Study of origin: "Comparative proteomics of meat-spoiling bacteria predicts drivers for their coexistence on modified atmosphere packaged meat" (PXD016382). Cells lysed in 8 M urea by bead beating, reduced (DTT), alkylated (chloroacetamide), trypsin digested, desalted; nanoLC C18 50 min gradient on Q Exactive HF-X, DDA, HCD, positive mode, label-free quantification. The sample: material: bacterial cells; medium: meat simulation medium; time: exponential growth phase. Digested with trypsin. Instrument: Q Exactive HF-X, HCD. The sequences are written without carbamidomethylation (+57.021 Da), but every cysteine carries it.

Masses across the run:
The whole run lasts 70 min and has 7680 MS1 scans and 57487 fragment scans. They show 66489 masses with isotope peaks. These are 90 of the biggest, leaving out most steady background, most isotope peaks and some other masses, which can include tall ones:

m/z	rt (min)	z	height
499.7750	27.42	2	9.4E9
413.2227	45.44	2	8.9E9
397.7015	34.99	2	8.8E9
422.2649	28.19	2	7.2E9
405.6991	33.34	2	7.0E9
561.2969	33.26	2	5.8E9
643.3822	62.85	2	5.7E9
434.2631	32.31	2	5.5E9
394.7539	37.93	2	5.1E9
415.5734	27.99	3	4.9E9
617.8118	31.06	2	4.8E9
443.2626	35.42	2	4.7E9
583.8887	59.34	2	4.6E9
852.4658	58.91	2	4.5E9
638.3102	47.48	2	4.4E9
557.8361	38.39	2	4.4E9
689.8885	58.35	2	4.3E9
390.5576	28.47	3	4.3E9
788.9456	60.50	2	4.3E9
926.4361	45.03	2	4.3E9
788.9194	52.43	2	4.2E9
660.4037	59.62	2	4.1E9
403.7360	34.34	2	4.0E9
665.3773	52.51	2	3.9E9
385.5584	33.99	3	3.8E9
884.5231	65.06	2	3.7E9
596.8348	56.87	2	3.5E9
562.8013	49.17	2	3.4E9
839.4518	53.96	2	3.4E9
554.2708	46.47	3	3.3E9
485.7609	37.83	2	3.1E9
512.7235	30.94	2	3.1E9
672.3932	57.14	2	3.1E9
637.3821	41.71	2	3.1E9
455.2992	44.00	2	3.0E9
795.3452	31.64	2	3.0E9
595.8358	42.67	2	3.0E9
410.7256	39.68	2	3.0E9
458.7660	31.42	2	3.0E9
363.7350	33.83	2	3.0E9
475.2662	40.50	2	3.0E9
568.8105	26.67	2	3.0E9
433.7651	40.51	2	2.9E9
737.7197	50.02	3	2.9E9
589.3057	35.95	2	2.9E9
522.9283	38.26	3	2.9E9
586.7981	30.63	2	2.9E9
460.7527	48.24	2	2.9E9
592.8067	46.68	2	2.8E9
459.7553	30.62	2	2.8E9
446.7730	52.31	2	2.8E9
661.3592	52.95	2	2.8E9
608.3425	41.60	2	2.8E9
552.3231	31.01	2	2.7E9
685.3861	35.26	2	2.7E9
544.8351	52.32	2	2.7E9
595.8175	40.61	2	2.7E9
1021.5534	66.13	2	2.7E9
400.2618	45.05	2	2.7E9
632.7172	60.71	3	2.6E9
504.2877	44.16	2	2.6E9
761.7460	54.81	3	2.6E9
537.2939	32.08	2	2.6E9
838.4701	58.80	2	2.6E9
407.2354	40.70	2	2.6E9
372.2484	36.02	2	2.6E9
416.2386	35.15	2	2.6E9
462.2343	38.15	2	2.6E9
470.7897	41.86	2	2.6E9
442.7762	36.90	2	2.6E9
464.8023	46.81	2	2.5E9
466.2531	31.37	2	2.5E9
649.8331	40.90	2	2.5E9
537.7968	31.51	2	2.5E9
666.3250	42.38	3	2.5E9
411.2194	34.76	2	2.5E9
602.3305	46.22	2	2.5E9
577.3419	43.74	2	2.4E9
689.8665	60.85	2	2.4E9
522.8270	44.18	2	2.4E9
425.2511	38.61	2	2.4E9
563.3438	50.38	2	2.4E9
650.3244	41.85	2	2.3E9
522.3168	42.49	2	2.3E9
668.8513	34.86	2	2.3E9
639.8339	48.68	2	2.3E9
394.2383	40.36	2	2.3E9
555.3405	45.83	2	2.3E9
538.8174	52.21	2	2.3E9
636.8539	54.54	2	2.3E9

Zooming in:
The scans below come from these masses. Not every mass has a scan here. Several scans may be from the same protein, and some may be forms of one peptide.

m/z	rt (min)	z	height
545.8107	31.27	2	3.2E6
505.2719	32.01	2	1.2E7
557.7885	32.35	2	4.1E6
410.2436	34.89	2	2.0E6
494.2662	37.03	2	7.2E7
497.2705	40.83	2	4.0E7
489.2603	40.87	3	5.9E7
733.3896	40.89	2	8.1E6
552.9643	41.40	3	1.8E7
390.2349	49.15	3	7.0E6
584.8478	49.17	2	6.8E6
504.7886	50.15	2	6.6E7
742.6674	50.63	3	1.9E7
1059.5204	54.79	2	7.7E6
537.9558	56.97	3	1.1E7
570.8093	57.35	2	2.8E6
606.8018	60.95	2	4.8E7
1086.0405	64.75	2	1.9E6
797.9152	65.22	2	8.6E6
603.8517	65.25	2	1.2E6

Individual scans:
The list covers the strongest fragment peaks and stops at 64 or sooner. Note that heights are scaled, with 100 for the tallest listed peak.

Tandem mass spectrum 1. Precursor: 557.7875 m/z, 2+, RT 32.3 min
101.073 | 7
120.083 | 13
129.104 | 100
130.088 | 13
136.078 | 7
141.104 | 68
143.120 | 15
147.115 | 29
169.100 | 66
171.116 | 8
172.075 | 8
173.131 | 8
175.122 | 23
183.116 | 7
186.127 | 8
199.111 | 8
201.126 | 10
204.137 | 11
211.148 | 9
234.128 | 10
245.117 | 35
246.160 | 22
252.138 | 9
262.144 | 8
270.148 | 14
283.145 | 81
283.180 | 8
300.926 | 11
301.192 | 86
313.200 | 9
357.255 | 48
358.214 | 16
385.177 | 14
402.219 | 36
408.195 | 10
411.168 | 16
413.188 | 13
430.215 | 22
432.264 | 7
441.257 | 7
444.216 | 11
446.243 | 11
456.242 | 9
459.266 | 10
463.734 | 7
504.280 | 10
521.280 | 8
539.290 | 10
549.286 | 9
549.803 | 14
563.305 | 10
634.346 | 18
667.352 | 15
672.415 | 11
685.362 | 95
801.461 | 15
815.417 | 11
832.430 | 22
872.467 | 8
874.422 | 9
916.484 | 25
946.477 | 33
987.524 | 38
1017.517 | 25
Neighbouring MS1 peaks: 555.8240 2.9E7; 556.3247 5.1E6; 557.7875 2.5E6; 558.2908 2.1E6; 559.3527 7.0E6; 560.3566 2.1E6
Fragment ions: y1 147.115 | y2 204.137 | y3 301.192 | y5 459.266 | y7 685.362 | y8 832.430 | y9 946.477 | y10 1017.517 | b2 169.100 | b3 283.145 | b4 430.215 | y1-18 129.104 | y1-17 130.088 | y2-18 186.127 | y3-18 283.180 | y5-18 441.257 | y7-18 667.352 | b4-17 413.188 | a2 141.104 | a4 402.219 | internal TP-28 171.116 | internal TP 199.111 | internal PEGT 385.177 | F immonium 120.083
Putative peptide: PANFPEGTPGK [very high, 99%]
From: 2'3' and 3'5' cyclic nucleotide monophosphates phosphodiesterase involved in biofilm formation (pdeB, A0A1D2KHD5)

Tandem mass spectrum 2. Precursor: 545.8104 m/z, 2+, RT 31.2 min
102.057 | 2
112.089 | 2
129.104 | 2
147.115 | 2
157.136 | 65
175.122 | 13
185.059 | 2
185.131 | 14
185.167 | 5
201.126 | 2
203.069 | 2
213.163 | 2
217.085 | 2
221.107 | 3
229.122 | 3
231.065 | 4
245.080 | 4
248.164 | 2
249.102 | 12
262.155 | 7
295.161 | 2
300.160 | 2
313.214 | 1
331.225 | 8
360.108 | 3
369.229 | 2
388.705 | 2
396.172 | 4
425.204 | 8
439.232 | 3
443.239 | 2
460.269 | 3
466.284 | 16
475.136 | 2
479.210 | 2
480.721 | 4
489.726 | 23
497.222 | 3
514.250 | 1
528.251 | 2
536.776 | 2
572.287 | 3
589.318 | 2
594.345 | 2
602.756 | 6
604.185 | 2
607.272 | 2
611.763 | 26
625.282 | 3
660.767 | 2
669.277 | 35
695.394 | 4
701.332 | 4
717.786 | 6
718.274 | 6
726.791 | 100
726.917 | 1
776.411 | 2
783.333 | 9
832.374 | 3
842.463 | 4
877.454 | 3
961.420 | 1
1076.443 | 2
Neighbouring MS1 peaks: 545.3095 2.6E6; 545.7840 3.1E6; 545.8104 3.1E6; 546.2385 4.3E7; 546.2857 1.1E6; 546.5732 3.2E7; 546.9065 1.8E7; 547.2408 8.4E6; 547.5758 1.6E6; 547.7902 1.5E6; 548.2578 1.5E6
Fragment ions: y1 147.115 | y2 248.164 | y6 776.411 | y6^2 388.705 | y7 877.454 | y7^2 439.232 | b2 213.163 | y1-18 129.104 | a2 185.167
Putative peptide: VLTHDYITK selected as M+1 [low, 40%] / none of these [low, 60%]
From: DNA-binding response regulator in two-component regulatory system with KdpD (kdpE, A0A2X0QFK5), if the peptide is right

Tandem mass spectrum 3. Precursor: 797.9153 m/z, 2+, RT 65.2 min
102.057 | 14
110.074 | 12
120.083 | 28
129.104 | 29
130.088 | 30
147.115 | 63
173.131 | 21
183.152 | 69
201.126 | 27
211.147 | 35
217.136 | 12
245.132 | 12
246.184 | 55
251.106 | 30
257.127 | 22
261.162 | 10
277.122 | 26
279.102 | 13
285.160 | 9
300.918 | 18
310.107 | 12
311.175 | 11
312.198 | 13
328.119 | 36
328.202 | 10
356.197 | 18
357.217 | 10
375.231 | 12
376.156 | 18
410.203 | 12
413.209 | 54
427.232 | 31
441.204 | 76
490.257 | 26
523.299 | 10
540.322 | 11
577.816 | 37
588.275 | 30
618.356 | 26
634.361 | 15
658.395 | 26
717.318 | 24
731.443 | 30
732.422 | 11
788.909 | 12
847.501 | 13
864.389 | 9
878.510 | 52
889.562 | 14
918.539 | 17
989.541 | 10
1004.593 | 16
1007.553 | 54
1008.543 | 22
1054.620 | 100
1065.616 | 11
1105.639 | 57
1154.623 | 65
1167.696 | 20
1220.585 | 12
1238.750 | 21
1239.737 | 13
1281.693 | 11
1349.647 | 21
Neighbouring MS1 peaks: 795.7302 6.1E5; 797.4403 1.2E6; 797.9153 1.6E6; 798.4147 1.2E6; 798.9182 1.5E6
Fragment ions: y1 147.115 | y2 246.184 | y3 375.231 | y4 490.257 | y5 618.356 | y6 731.443 | y7 878.510 | y8 1007.553 | y9 1154.623 | y9^2 577.816 | y10^2 634.361 | b3 328.119 | b4 441.204 | b5 588.275 | b6 717.318 | b7 864.389 | b11 1349.647 | y1-18 129.104 | y1-17 130.088 | y3-18 357.217 | y8-18 989.541 | b3-18 310.107 | a4 413.209 | precursor-18^2 788.909 | internal IF 261.162 | internal FE 277.122 | E immonium 102.057 | F immonium 120.083
Putative peptide: (-17.03)-QSEIFEFLKDEVK [very high, 99%]
From: LexA repressor (lexA, A0A1D2L8G1)
Likely also present: AANVALPVAALLWER [z=2] - b3 257.127 | b4 356.197 | b6 540.322 | y9 1054.620 | y11 1238.750

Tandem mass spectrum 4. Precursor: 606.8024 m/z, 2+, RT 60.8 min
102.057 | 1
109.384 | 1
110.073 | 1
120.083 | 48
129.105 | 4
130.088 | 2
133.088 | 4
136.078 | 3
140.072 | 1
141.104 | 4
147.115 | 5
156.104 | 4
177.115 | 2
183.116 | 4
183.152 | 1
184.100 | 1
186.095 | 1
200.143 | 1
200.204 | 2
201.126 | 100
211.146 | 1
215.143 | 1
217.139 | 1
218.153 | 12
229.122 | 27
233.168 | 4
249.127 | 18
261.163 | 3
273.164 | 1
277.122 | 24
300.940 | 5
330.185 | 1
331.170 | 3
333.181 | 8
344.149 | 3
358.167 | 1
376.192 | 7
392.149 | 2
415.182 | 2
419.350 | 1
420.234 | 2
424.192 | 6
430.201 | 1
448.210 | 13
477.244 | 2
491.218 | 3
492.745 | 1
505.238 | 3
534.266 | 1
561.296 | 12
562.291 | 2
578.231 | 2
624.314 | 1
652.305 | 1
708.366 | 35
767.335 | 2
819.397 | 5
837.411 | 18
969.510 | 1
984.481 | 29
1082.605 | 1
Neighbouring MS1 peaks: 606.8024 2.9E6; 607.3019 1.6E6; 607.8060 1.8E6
Fragment ions: y1 147.115 | y2 218.153 | y3 333.181 | y4 448.210 | y5 561.296 | y6 708.366 | y7 837.411 | y8 984.481 | y8^2 492.745 | b2 229.122 | b3 376.192 | b4 505.238 | b5 652.305 | y1-18 129.105 | y1-17 130.088 | y2-18 200.143 | y4-18 430.201 | y7-18 819.397 | a2 201.126 | a4 477.244 | a5 624.314 | internal IF-28 233.168 | internal FE-28 249.127 | internal IF 261.163 | internal FE 277.122 | internal IDD 344.149 | internal FEF 424.192 | internal FIDD 491.218 | E immonium 102.057 | F immonium 120.083
Putative peptide: DIFEFIDDAK [very high, 99%]
From: 2'3' and 3'5' cyclic nucleotide monophosphates phosphodiesterase involved in biofilm formation (pdeB, A0A1D2KHD5)

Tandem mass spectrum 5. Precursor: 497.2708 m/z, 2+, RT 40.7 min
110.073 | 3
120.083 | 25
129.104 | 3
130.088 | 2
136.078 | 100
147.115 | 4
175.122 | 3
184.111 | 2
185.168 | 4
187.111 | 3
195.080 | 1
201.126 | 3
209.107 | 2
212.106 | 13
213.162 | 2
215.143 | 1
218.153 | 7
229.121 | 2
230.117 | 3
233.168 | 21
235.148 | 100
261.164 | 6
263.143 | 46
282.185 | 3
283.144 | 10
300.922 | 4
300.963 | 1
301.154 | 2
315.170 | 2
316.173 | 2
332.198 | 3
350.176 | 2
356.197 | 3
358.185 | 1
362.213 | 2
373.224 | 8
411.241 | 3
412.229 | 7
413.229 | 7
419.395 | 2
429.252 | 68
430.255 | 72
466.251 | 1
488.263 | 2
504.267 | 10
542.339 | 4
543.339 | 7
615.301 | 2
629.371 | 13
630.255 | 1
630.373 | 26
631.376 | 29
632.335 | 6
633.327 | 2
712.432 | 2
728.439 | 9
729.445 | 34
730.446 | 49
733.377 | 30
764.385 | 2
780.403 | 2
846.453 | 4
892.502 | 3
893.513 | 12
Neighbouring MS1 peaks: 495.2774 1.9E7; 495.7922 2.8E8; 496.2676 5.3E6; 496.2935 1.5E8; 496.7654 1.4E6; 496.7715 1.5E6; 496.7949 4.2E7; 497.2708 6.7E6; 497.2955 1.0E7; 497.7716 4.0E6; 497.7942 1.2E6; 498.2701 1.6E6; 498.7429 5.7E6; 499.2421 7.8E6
Fragment ions: y1 175.122 | y3 373.224 | y4 504.267 | y6 733.377 | b2 261.164 | b3 362.213 | y3-17 356.197 | y5-17 615.301 | y6-18^2 358.185 | a2 233.168 | precursor-18^2 488.263 | F immonium 120.083
Putative peptide: FLTQMPTR [high, 90%]
From: 2'3' and 3'5' cyclic nucleotide monophosphates phosphodiesterase involved in biofilm formation (pdeB, A0A1D2KHD5)
Likely also present: VYVSIPNAK [z=2] - y1 147.115 | y2 218.153 | b2 263.143 | y3 332.198 | y4 429.252 | y5 542.339 | y6 629.371 | y7 728.439

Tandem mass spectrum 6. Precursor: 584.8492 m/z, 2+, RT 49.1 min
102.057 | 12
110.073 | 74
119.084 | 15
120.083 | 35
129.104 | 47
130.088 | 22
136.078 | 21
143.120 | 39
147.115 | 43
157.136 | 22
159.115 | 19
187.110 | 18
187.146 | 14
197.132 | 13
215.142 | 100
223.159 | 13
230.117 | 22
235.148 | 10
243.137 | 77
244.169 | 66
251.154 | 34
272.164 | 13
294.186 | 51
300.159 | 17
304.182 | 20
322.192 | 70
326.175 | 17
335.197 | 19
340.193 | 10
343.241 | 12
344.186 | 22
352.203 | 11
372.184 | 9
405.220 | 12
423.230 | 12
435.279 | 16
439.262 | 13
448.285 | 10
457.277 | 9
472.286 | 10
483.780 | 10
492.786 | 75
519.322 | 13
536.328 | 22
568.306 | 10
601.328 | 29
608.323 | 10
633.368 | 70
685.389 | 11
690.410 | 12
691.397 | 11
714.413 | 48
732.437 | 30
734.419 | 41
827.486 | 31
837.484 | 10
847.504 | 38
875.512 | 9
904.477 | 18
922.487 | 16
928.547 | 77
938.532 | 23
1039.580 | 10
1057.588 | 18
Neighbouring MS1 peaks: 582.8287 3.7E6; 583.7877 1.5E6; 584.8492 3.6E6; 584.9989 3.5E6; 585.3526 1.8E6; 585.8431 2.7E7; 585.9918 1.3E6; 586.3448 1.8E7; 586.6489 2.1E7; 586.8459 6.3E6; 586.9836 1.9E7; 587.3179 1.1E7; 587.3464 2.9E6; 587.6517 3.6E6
Fragment ions: y1 147.115 | y2 294.186 | y3 423.230 | y5 633.368 | y6 734.419 | y7 847.504 | y8^2 492.786 | b3 322.192 | b4 435.279 | b5 536.328 | b8 875.512 | y1-18 129.104 | y1-17 130.088 | y3-18 405.220 | y8-18^2 483.780 | b3-18 304.182 | a2 157.136 | internal PIE 340.193 | internal HLT 352.203 | E immonium 102.057 | H immonium 110.073 | F immonium 120.083
Putative peptide: ALHLTPIEFK [very high, 99%]
From: DNA-binding response regulator in two-component regulatory system with KdpD (kdpE, A0A2X0QFK5)
Likely also present: IETLIEEVPK [z=2] - b2 243.137 | y2 244.169 | y3 343.241 | b3 344.186 | y4 472.286 | y5 601.328 | y6 714.413 | y8 928.547 | y9 1057.588

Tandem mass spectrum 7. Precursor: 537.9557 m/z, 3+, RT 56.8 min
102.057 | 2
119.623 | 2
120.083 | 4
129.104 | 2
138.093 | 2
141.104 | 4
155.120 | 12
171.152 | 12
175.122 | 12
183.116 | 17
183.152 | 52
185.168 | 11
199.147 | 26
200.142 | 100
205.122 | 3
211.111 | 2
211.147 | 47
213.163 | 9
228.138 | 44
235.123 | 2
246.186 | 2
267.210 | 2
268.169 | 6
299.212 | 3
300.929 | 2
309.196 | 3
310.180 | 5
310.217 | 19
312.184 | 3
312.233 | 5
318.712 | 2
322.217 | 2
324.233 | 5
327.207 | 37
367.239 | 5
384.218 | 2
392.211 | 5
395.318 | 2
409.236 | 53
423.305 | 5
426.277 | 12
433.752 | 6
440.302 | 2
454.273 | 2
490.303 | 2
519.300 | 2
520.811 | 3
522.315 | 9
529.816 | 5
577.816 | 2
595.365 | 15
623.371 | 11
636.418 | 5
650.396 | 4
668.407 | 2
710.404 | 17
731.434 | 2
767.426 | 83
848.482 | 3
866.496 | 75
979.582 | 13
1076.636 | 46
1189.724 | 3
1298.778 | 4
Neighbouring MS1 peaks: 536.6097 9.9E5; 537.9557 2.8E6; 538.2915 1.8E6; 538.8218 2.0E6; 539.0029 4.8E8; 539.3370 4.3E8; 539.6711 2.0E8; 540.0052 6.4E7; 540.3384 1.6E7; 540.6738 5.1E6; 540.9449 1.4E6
Compared with scan 3, the neutral mass is about 17.03 Da heavier. Shared peaks include that scan's y2, y6 and y9^2.
Fragment ions: y2 246.186 | y6 731.434 | y9^2 577.816 | F immonium 120.083
Putative peptide: QSEIFEFLKDEVK [low, 50%] / none of these [low, 50%]
From: LexA repressor (lexA, A0A1D2L8G1), if the peptide is right

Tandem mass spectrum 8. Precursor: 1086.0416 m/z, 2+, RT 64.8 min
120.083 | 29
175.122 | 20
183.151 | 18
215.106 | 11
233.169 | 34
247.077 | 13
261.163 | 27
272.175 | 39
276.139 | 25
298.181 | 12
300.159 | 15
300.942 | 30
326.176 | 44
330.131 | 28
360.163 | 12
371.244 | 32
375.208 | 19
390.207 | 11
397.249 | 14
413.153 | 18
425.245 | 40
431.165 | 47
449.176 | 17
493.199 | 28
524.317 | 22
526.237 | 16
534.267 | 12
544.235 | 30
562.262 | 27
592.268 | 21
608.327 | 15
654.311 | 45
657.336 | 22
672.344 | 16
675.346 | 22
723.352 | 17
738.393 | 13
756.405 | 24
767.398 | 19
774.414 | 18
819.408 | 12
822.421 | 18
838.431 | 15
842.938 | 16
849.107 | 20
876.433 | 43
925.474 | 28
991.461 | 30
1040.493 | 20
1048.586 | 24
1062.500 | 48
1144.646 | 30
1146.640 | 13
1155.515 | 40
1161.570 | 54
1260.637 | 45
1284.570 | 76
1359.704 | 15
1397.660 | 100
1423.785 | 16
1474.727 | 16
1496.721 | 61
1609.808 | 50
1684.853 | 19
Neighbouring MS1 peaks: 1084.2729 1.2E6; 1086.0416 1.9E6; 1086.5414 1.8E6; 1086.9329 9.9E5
Fragment ions: y1 175.122 | y5 654.311 | y6 767.398 | y7 838.431 | y8 925.474 | y9 1040.493 | y10 1155.515 | y11 1284.570 | y12 1397.660 | y13 1496.721 | y14 1609.808 | b2 247.077 | b4 449.176 | b5 562.262 | b6 675.346 | b7 774.414 | b4-18 431.165 | b6-18 657.336 | b7-18 756.405 | a5 534.267 | F immonium 120.083
Putative peptide: MDTTILVIEDDSAISNFMR [very high, 99%]
From: DNA-binding response regulator in two-component regulatory system with KdpD (kdpE, A0A2X0QFK5)

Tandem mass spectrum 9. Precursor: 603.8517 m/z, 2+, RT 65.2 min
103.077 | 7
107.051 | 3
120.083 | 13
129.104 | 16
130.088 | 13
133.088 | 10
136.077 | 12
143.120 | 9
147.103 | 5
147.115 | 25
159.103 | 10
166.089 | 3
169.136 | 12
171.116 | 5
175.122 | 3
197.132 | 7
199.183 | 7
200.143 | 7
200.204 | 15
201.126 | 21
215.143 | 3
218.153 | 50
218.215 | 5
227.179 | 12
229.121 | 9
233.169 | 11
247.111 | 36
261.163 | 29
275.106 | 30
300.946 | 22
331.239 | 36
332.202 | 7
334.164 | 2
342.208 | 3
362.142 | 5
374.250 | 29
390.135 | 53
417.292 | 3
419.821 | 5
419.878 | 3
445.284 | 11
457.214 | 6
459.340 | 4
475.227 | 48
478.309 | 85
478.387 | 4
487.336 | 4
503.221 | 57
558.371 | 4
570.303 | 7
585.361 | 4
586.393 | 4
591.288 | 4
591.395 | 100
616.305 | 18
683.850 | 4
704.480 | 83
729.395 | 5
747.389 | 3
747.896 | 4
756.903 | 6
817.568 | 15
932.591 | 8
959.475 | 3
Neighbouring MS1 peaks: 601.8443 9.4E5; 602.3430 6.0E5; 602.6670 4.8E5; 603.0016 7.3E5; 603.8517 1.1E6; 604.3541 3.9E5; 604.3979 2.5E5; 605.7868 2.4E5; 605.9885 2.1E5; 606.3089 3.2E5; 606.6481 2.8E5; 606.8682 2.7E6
Fragment ions: y1 147.115 | y2 218.153 | y3 331.239 | y4 478.309 | y5 591.395 | y6 704.480 | y7 817.568 | y8 932.591 | b2 275.106 | b3 390.135 | b4 503.221 | b5 616.305 | b6 729.395 | y1-18 129.104 | y1-17 130.088 | y2-18 200.143 | y2-17 201.126 | a2 247.111 | a3 362.142 | a4 475.227 | internal LL-28 199.183 | internal LL 227.179 | internal DL 229.121 | internal IF-28 233.169 | internal IF 261.163 | internal FLA 332.202 | internal DLL 342.208 | internal LIF 374.250 | internal IFLA 445.284 | internal LLIF 487.336 | F immonium 120.083 | Y immonium 136.077
Putative peptide: (-18.01)-EYDLLIFLAK [moderate, 75%] / none of these [very low, 25%]
From: Two-component response regulator (resD, A0A2X0RMS0), if the peptide is right

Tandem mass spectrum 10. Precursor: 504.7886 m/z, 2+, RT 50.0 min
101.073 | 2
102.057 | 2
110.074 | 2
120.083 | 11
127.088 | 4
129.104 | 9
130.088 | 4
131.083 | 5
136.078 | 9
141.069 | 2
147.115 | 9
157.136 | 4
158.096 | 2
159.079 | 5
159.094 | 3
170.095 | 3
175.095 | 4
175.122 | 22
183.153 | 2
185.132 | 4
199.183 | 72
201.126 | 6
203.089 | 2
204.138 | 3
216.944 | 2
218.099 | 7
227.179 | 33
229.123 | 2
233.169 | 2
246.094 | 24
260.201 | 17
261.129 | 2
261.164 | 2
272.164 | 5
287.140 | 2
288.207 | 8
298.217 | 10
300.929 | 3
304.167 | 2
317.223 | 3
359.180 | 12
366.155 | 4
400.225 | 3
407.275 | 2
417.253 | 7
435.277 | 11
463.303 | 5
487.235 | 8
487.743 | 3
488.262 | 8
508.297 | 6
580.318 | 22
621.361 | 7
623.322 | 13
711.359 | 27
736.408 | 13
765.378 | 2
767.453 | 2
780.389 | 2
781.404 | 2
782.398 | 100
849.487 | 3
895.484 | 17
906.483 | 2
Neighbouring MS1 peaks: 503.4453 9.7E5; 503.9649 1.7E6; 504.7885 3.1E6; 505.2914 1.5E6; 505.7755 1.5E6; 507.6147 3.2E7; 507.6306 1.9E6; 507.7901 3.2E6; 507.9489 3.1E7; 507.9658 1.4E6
Fragment ions: y1 175.122 | y2 304.167 | y3 417.253 | y4 580.318 | y5 711.359 | y6 782.398 | y7 895.484 | b2 227.179 | b3 298.217 | y1-17 158.096 | y2-17 287.140 | y3-17 400.225 | y6-17 765.378 | a2 199.183 | internal LA-28 157.136 | internal LA 185.132 | internal AM 203.089 | internal AMY 366.155 | E immonium 102.057 | Y immonium 136.078
Putative peptide: LLAMYLER [very high, 99%]
From: Two-component response regulator (resD, A0A2X0RMS0)

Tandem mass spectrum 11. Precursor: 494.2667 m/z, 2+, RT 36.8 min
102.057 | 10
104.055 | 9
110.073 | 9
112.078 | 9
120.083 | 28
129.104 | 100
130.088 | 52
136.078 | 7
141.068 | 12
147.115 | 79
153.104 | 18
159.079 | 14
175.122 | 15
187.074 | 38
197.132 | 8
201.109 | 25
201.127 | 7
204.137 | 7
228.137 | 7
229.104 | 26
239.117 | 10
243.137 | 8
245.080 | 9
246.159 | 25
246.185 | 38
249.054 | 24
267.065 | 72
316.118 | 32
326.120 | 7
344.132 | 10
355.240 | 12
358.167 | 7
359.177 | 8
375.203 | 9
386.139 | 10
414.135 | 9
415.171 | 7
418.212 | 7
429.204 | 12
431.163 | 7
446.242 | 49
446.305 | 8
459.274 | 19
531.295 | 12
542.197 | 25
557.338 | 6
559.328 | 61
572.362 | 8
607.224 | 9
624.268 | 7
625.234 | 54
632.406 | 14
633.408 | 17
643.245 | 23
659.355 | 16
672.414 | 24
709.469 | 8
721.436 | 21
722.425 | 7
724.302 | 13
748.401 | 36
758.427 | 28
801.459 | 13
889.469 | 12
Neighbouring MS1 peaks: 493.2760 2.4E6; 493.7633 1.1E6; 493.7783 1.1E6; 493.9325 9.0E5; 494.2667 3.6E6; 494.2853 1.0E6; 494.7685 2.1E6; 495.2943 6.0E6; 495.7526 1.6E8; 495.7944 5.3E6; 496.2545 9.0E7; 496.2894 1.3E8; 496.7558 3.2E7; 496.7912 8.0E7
Fragment ions: y1 175.122 | y2 246.159 | y3 375.203 | y4 446.242 | y5 559.328 | y6 672.414 | y7 801.459 | b2 187.074 | b3 316.118 | b4 429.204 | a2 159.079 | internal DEL 358.167 | E immonium 102.057
Putative peptide: ADELIAEAR [very high, 99%]
From: 2'3' and 3'5' cyclic nucleotide monophosphates phosphodiesterase involved in biofilm formation (pdeB, A0A1D2KHD5)

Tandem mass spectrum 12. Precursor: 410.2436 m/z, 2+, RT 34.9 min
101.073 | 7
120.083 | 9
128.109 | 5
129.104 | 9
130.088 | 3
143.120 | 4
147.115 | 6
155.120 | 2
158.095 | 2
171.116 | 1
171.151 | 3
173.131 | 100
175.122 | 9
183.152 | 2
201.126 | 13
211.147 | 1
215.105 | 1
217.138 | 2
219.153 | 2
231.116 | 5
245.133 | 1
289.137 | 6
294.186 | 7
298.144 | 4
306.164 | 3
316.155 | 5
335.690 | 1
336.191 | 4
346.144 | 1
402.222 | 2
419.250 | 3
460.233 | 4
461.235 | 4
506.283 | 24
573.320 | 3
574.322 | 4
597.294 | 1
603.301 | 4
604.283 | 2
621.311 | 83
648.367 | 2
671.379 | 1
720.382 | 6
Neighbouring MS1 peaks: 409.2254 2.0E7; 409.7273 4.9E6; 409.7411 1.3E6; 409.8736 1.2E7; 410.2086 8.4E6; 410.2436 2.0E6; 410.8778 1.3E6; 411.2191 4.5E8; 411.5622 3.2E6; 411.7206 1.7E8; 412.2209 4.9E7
Fragment ions: none
Putative peptide: no confident match

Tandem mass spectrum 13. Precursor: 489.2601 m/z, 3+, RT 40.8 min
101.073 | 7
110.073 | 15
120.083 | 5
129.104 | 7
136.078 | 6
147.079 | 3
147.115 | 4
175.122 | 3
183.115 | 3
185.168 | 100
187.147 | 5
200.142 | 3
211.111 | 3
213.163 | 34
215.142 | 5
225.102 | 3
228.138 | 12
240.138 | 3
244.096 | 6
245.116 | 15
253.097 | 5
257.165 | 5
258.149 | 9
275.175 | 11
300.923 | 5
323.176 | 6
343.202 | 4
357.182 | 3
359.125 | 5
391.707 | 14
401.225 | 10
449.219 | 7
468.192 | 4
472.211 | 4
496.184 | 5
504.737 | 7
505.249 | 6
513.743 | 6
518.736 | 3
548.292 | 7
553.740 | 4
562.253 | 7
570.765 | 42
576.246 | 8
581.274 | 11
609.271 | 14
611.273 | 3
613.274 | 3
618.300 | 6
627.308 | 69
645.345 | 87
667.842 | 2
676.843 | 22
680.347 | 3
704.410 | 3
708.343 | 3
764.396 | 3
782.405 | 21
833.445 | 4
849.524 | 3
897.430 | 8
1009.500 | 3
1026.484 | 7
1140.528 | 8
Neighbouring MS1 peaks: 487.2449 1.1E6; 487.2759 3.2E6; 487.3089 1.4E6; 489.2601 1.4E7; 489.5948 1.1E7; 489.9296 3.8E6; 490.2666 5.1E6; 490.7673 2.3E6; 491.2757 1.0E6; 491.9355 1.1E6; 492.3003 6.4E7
Fragment ions: y2 245.116 | y4 548.292 | y5 645.345 | y5^2 323.176 | y6 782.405 | y6^2 391.707 | y7 897.430 | y7^2 449.219 | y8 1026.484 | y8^2 513.743 | y9 1140.528 | y9^2 570.765 | y10^2 627.308 | y11^2 676.843 | b2 213.163 | y6-18 764.396 | y8-18^2 504.737 | y9-17^2 562.253 | y10-18^2 618.300 | y11-18^2 667.842 | a2 185.168 | internal IN-28 200.142 | internal DH-28 225.102 | internal IN 228.138 | internal NE 244.096 | internal DH 253.097 | internal INE 357.182 | internal NED 359.125 | internal INED 472.211 | internal NEDH 496.184 | H immonium 110.073 | F immonium 120.083
Putative peptide: IVINEDHPFRPE [very high, 99%]
From: 2'3' and 3'5' cyclic nucleotide monophosphates phosphodiesterase involved in biofilm formation (pdeB, A0A1D2KHD5)

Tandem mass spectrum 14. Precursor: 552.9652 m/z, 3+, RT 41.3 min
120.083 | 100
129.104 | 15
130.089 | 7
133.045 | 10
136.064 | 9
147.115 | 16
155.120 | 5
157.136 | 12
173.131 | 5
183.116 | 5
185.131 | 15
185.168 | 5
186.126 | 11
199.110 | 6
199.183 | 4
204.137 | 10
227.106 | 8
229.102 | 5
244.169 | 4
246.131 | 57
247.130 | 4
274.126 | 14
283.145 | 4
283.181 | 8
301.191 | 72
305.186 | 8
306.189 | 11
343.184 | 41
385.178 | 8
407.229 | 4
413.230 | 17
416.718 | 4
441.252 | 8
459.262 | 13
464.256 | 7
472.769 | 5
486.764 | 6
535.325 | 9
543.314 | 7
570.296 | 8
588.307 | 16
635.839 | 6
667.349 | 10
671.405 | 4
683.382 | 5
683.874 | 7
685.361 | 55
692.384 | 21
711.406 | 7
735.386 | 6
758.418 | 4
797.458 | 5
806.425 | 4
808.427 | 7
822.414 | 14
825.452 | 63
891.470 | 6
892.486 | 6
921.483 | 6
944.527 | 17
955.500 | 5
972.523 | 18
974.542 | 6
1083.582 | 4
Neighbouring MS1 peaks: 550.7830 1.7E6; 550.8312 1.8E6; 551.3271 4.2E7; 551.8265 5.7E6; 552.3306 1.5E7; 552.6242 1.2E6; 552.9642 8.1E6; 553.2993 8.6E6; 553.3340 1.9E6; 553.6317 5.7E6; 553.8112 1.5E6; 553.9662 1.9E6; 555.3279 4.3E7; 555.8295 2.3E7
Compared with scan 1, the neutral mass is about 542.31 Da heavier. Shared peaks include scan 1's y1, y2, y3, y5 and y7. Shifted by that mass: scan 1's b2 to 711.406 (b6 here), b3 to 825.452 (b7 here), b4 to 972.523 (b8 here).
Fragment ions: y1 147.115 | y2 204.137 | y3 301.191 | y5 459.262 | y6 588.307 | y7 685.361 | y7^2 343.184 | y8^2 416.718 | y12^2 635.839 | y13^2 692.384 | b2 274.126 | b4 543.314 | b6 711.406 | b7 825.452 | b7^2 413.230 | b8 972.523 | b8^2 486.764 | y1-18 129.104 | y1-17 130.089 | y2-18 186.126 | y3-18 283.181 | y5-18 441.252 | y6-18 570.296 | y7-18 667.349 | y13-18^2 683.382 | y13-17^2 683.874 | b7-17 808.427 | b8-17 955.500 | a1 133.045 | a2 246.131 | a7 797.458 | a8 944.527 | internal TP 199.110 | internal PE 227.106 | internal PAN 283.145 | internal PEGT 385.178 | F immonium 120.083
Putative peptide: CLIRPANFPEGTPGK [very high, 99%]
From: 2'3' and 3'5' cyclic nucleotide monophosphates phosphodiesterase involved in biofilm formation (pdeB, A0A1D2KHD5)

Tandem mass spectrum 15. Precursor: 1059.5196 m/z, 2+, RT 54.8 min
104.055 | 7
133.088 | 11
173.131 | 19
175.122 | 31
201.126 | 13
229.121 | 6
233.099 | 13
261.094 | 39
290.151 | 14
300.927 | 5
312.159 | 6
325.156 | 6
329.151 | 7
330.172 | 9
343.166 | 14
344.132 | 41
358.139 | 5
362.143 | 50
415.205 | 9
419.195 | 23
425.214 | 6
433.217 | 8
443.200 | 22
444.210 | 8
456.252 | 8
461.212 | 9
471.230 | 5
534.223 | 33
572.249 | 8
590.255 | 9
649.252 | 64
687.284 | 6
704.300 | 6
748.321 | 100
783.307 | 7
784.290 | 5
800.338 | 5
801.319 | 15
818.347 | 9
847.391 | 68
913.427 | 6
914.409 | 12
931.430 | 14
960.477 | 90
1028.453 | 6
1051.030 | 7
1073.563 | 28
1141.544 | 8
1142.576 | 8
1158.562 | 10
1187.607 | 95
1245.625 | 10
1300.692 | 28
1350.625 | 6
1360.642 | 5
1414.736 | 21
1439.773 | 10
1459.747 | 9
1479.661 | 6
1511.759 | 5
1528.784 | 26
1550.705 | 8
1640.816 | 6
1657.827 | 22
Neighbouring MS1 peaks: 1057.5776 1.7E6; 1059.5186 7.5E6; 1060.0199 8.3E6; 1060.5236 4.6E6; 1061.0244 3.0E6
Fragment ions: y1 175.122 | y2 290.151 | y3 419.195 | y4 534.223 | y5 649.252 | y6 748.321 | y7 847.391 | y8 960.477 | y9 1073.563 | y10 1187.607 | y11 1300.692 | y12 1414.736 | y13 1528.784 | y14 1657.827 | b2 261.094 | b3 362.143 | b4 461.212 | b5 590.255 | b6 704.300 | b7 818.347 | b8 931.430 | b10 1158.562 | y13-17 1511.759 | b3-18 344.132 | b4-18 443.200 | b5-18 572.249 | b7-18 800.338 | b7-17 801.319 | b8-18 913.427 | b8-17 914.409 | b9-17 1028.453 | b10-17 1141.544 | a2 233.099 | a4 433.217 | internal TV-28 173.131 | internal TV 201.126 | internal VE 229.121 | internal ETV-18 312.159 | internal VEN-18 325.156 | internal ETV 330.172 | internal VEN 343.166 | internal ENN 358.139 | internal ENNI 471.230 | M immonium 104.055
Putative peptide: METVENNINILVVDDEDR [very high, 99%]
From: Two-component response regulator (resD, A0A2X0RMS0)

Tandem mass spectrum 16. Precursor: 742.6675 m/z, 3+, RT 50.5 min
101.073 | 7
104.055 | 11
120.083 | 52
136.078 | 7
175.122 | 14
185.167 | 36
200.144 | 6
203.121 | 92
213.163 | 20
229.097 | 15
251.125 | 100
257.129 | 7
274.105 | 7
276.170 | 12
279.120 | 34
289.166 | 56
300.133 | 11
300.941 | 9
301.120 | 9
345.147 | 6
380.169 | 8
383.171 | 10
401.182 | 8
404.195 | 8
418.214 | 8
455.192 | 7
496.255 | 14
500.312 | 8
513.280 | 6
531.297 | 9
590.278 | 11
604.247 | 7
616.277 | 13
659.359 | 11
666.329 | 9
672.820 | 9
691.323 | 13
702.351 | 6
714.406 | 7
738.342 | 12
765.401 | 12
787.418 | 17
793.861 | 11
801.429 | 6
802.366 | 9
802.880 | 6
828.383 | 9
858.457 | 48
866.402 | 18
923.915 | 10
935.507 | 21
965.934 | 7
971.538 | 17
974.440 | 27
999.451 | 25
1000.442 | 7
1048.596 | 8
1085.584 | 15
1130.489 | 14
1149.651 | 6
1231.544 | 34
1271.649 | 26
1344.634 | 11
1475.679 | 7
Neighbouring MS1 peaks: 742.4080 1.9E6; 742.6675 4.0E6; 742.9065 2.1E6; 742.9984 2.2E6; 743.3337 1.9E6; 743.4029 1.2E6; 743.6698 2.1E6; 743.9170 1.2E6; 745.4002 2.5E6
Fragment ions: y1 175.122 | y2 289.166 | y3 404.195 | y4 590.278 | y5 691.323 | y6 828.383 | y8 999.451 | y9 1130.489 | y10 1231.544 | y10^2 616.277 | y11 1344.634 | y11^2 672.820 | y12 1475.679 | y12^2 738.342 | y13^2 802.366 | y15^2 866.402 | y16^2 923.915 | y17^2 974.440 | b2 279.120 | b3 380.169 | y13-17^2 793.861 | y17-17^2 965.934 | a2 251.125 | internal GAQ 257.129 | internal TDG 274.105 | internal TDGA 345.147 | Q immonium 101.073 | M immonium 104.055 | F immonium 120.083
Putative peptide: FMTDGAQMITMGNHTWDNR [very high, 99%]
From: 2'3' and 3'5' cyclic nucleotide monophosphates phosphodiesterase involved in biofilm formation (pdeB, A0A1D2KHD5)
Likely also present: LVGENIAQQLENR [z=2] - b2 213.163 | y3 418.214 | y4 531.297 | y5 659.359 | y6 787.418 | y7 858.457 | y8 971.538 | y9 1085.584 | y11 1271.649

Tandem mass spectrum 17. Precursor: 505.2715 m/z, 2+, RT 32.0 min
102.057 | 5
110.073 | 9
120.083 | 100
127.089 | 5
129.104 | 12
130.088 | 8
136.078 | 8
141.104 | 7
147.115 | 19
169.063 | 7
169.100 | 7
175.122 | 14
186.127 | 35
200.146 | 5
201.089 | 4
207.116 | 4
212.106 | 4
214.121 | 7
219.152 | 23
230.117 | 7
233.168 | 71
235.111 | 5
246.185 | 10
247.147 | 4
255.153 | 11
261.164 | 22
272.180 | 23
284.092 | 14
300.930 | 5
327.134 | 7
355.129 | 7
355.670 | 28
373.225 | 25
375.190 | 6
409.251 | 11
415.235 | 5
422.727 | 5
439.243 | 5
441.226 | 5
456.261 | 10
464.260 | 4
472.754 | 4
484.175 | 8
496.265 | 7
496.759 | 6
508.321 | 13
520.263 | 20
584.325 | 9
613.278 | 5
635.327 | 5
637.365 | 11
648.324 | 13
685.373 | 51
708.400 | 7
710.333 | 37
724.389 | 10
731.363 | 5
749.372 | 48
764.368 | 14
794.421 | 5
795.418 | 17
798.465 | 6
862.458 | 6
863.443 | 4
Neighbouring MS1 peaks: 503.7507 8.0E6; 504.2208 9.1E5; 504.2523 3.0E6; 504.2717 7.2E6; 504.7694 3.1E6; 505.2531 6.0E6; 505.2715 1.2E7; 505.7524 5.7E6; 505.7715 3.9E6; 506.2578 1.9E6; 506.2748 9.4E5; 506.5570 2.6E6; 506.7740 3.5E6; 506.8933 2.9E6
Relative to scan 5, this peptide measures about 16.00 Da heavier. Recurring here: that scan's b2, y1 and y3. Moved by the same mass: that scan's y4 to 520.263, y6 to 749.372.
Fragment ions: y1 175.122 | y3 373.225 | y4 520.263 | y5 648.324 | y6 749.372 | y6^2 375.190 | y7 862.458 | b2 261.164 | y4-64 456.261 | y5-64 584.325 | y6-64 685.373 | y6-18 731.363 | y7-64 798.465 | y7-18^2 422.727 | a2 233.168 | precursor-18^2 496.265 | precursor-17^2 496.759 | F immonium 120.083
Putative peptide: FLTQM(+15.99)PTR [high, 90%]
From: 2'3' and 3'5' cyclic nucleotide monophosphates phosphodiesterase involved in biofilm formation (pdeB, A0A1D2KHD5)
Likely also present: EGDAEVYVK [z=2] - y1 147.115 | y2 246.185 | y3 409.251 | y4 508.321 | y5 637.365 | y6 708.400

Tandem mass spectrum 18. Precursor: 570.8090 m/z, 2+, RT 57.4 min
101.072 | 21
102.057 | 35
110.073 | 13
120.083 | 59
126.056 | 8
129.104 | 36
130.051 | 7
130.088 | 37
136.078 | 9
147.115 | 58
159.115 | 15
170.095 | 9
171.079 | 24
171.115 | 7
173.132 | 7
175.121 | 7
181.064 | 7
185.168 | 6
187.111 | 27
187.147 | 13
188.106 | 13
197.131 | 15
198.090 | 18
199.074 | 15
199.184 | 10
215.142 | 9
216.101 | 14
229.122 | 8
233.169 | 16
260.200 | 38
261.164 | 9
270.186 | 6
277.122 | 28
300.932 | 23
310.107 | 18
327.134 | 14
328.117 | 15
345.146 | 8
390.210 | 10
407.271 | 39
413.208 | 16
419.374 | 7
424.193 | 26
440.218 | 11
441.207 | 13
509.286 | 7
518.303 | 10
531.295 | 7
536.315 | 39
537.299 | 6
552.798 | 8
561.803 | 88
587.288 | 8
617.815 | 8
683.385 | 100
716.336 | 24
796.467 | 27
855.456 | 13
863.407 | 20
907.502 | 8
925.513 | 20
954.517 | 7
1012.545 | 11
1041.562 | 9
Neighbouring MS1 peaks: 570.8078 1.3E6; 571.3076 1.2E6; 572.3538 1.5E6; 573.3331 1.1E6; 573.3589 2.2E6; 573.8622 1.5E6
Fragment ions: y1 147.115 | y2 260.200 | y3 407.271 | y4 536.315 | y5 683.385 | y6 796.467 | y7 925.513 | y8 1012.545 | b2 216.101 | b3 345.146 | y1-18 129.104 | y1-17 130.088 | y4-18 518.303 | y7-18 907.502 | b2-18 198.090 | b2-17 199.074 | b3-18 327.134 | b3-17 328.117 | b4-18 440.218 | b4-17 441.207 | b5-18 587.288 | b6-18 716.336 | b7-18 863.407 | a1 101.072 | a2 188.106 | precursor-18^2 561.803 | internal IF-28 233.169 | internal IF 261.164 | internal FE 277.122 | internal EIF 390.210 | internal FEF 424.193 | E immonium 102.057 | F immonium 120.083
Putative peptide: QSEIFEFLK [very high, 99%]
From: LexA repressor (lexA, A0A1D2L8G1)

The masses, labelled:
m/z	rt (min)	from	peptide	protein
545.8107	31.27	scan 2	VLTHDYITK selected as M+1 (only a guess)	kdpE, if the peptide is right
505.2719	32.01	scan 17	FLTQM(+15.99)PTR	pdeB
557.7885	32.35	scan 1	PANFPEGTPGK	pdeB
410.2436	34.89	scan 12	unlabelled	-
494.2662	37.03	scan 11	ADELIAEAR	pdeB
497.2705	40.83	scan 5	FLTQMPTR	pdeB
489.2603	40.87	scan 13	IVINEDHPFRPE	pdeB
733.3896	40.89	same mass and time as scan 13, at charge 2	IVINEDHPFRPE	pdeB
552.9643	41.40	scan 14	CLIRPANFPEGTPGK	pdeB
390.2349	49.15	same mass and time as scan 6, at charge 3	ALHLTPIEFK	kdpE
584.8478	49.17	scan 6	ALHLTPIEFK	kdpE
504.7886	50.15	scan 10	LLAMYLER	resD
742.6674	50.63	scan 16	FMTDGAQMITMGNHTWDNR	pdeB
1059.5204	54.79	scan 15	METVENNINILVVDDEDR	resD
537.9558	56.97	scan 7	QSEIFEFLKDEVK (uncertain)	lexA, if the peptide is right
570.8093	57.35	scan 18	QSEIFEFLK	lexA
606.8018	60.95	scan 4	DIFEFIDDAK	pdeB
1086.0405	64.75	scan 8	MDTTILVIEDDSAISNFMR	kdpE
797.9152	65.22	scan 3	(-17.03)-QSEIFEFLKDEVK	lexA
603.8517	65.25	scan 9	(-18.01)-EYDLLIFLAK (uncertain)	resD, if the peptide is right

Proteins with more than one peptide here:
- Scans 1, 4, 5, 11, 13, 14, 16 and 17: 7 peptides of 2'3' and 3'5' cyclic nucleotide monophosphates phosphodiesterase involved in biofilm formation (pdeB, A0A1D2KHD5). These scans cover residues 55-98, 131-139, 217-224 and 255-266 of its 266 residues.
- Scans 3 and 18: 2 peptides of LexA repressor (lexA, A0A1D2L8G1). These scans cover residues 8-20 of its 201 residues. Scan 7 may belong here too.
- Scans 6 and 8: 2 peptides of DNA-binding response regulator in two-component regulatory system with KdpD (kdpE, A0A2X0QFK5). These scans cover residues 1-19 and 150-159 of its 228 residues. Scan 2 may belong here too.
- Scans 10 and 15: 2 peptides of Two-component response regulator (resD, A0A2X0RMS0). These scans cover residues 1-18 and 22-29 of its 240 residues. Scan 9 may belong here too.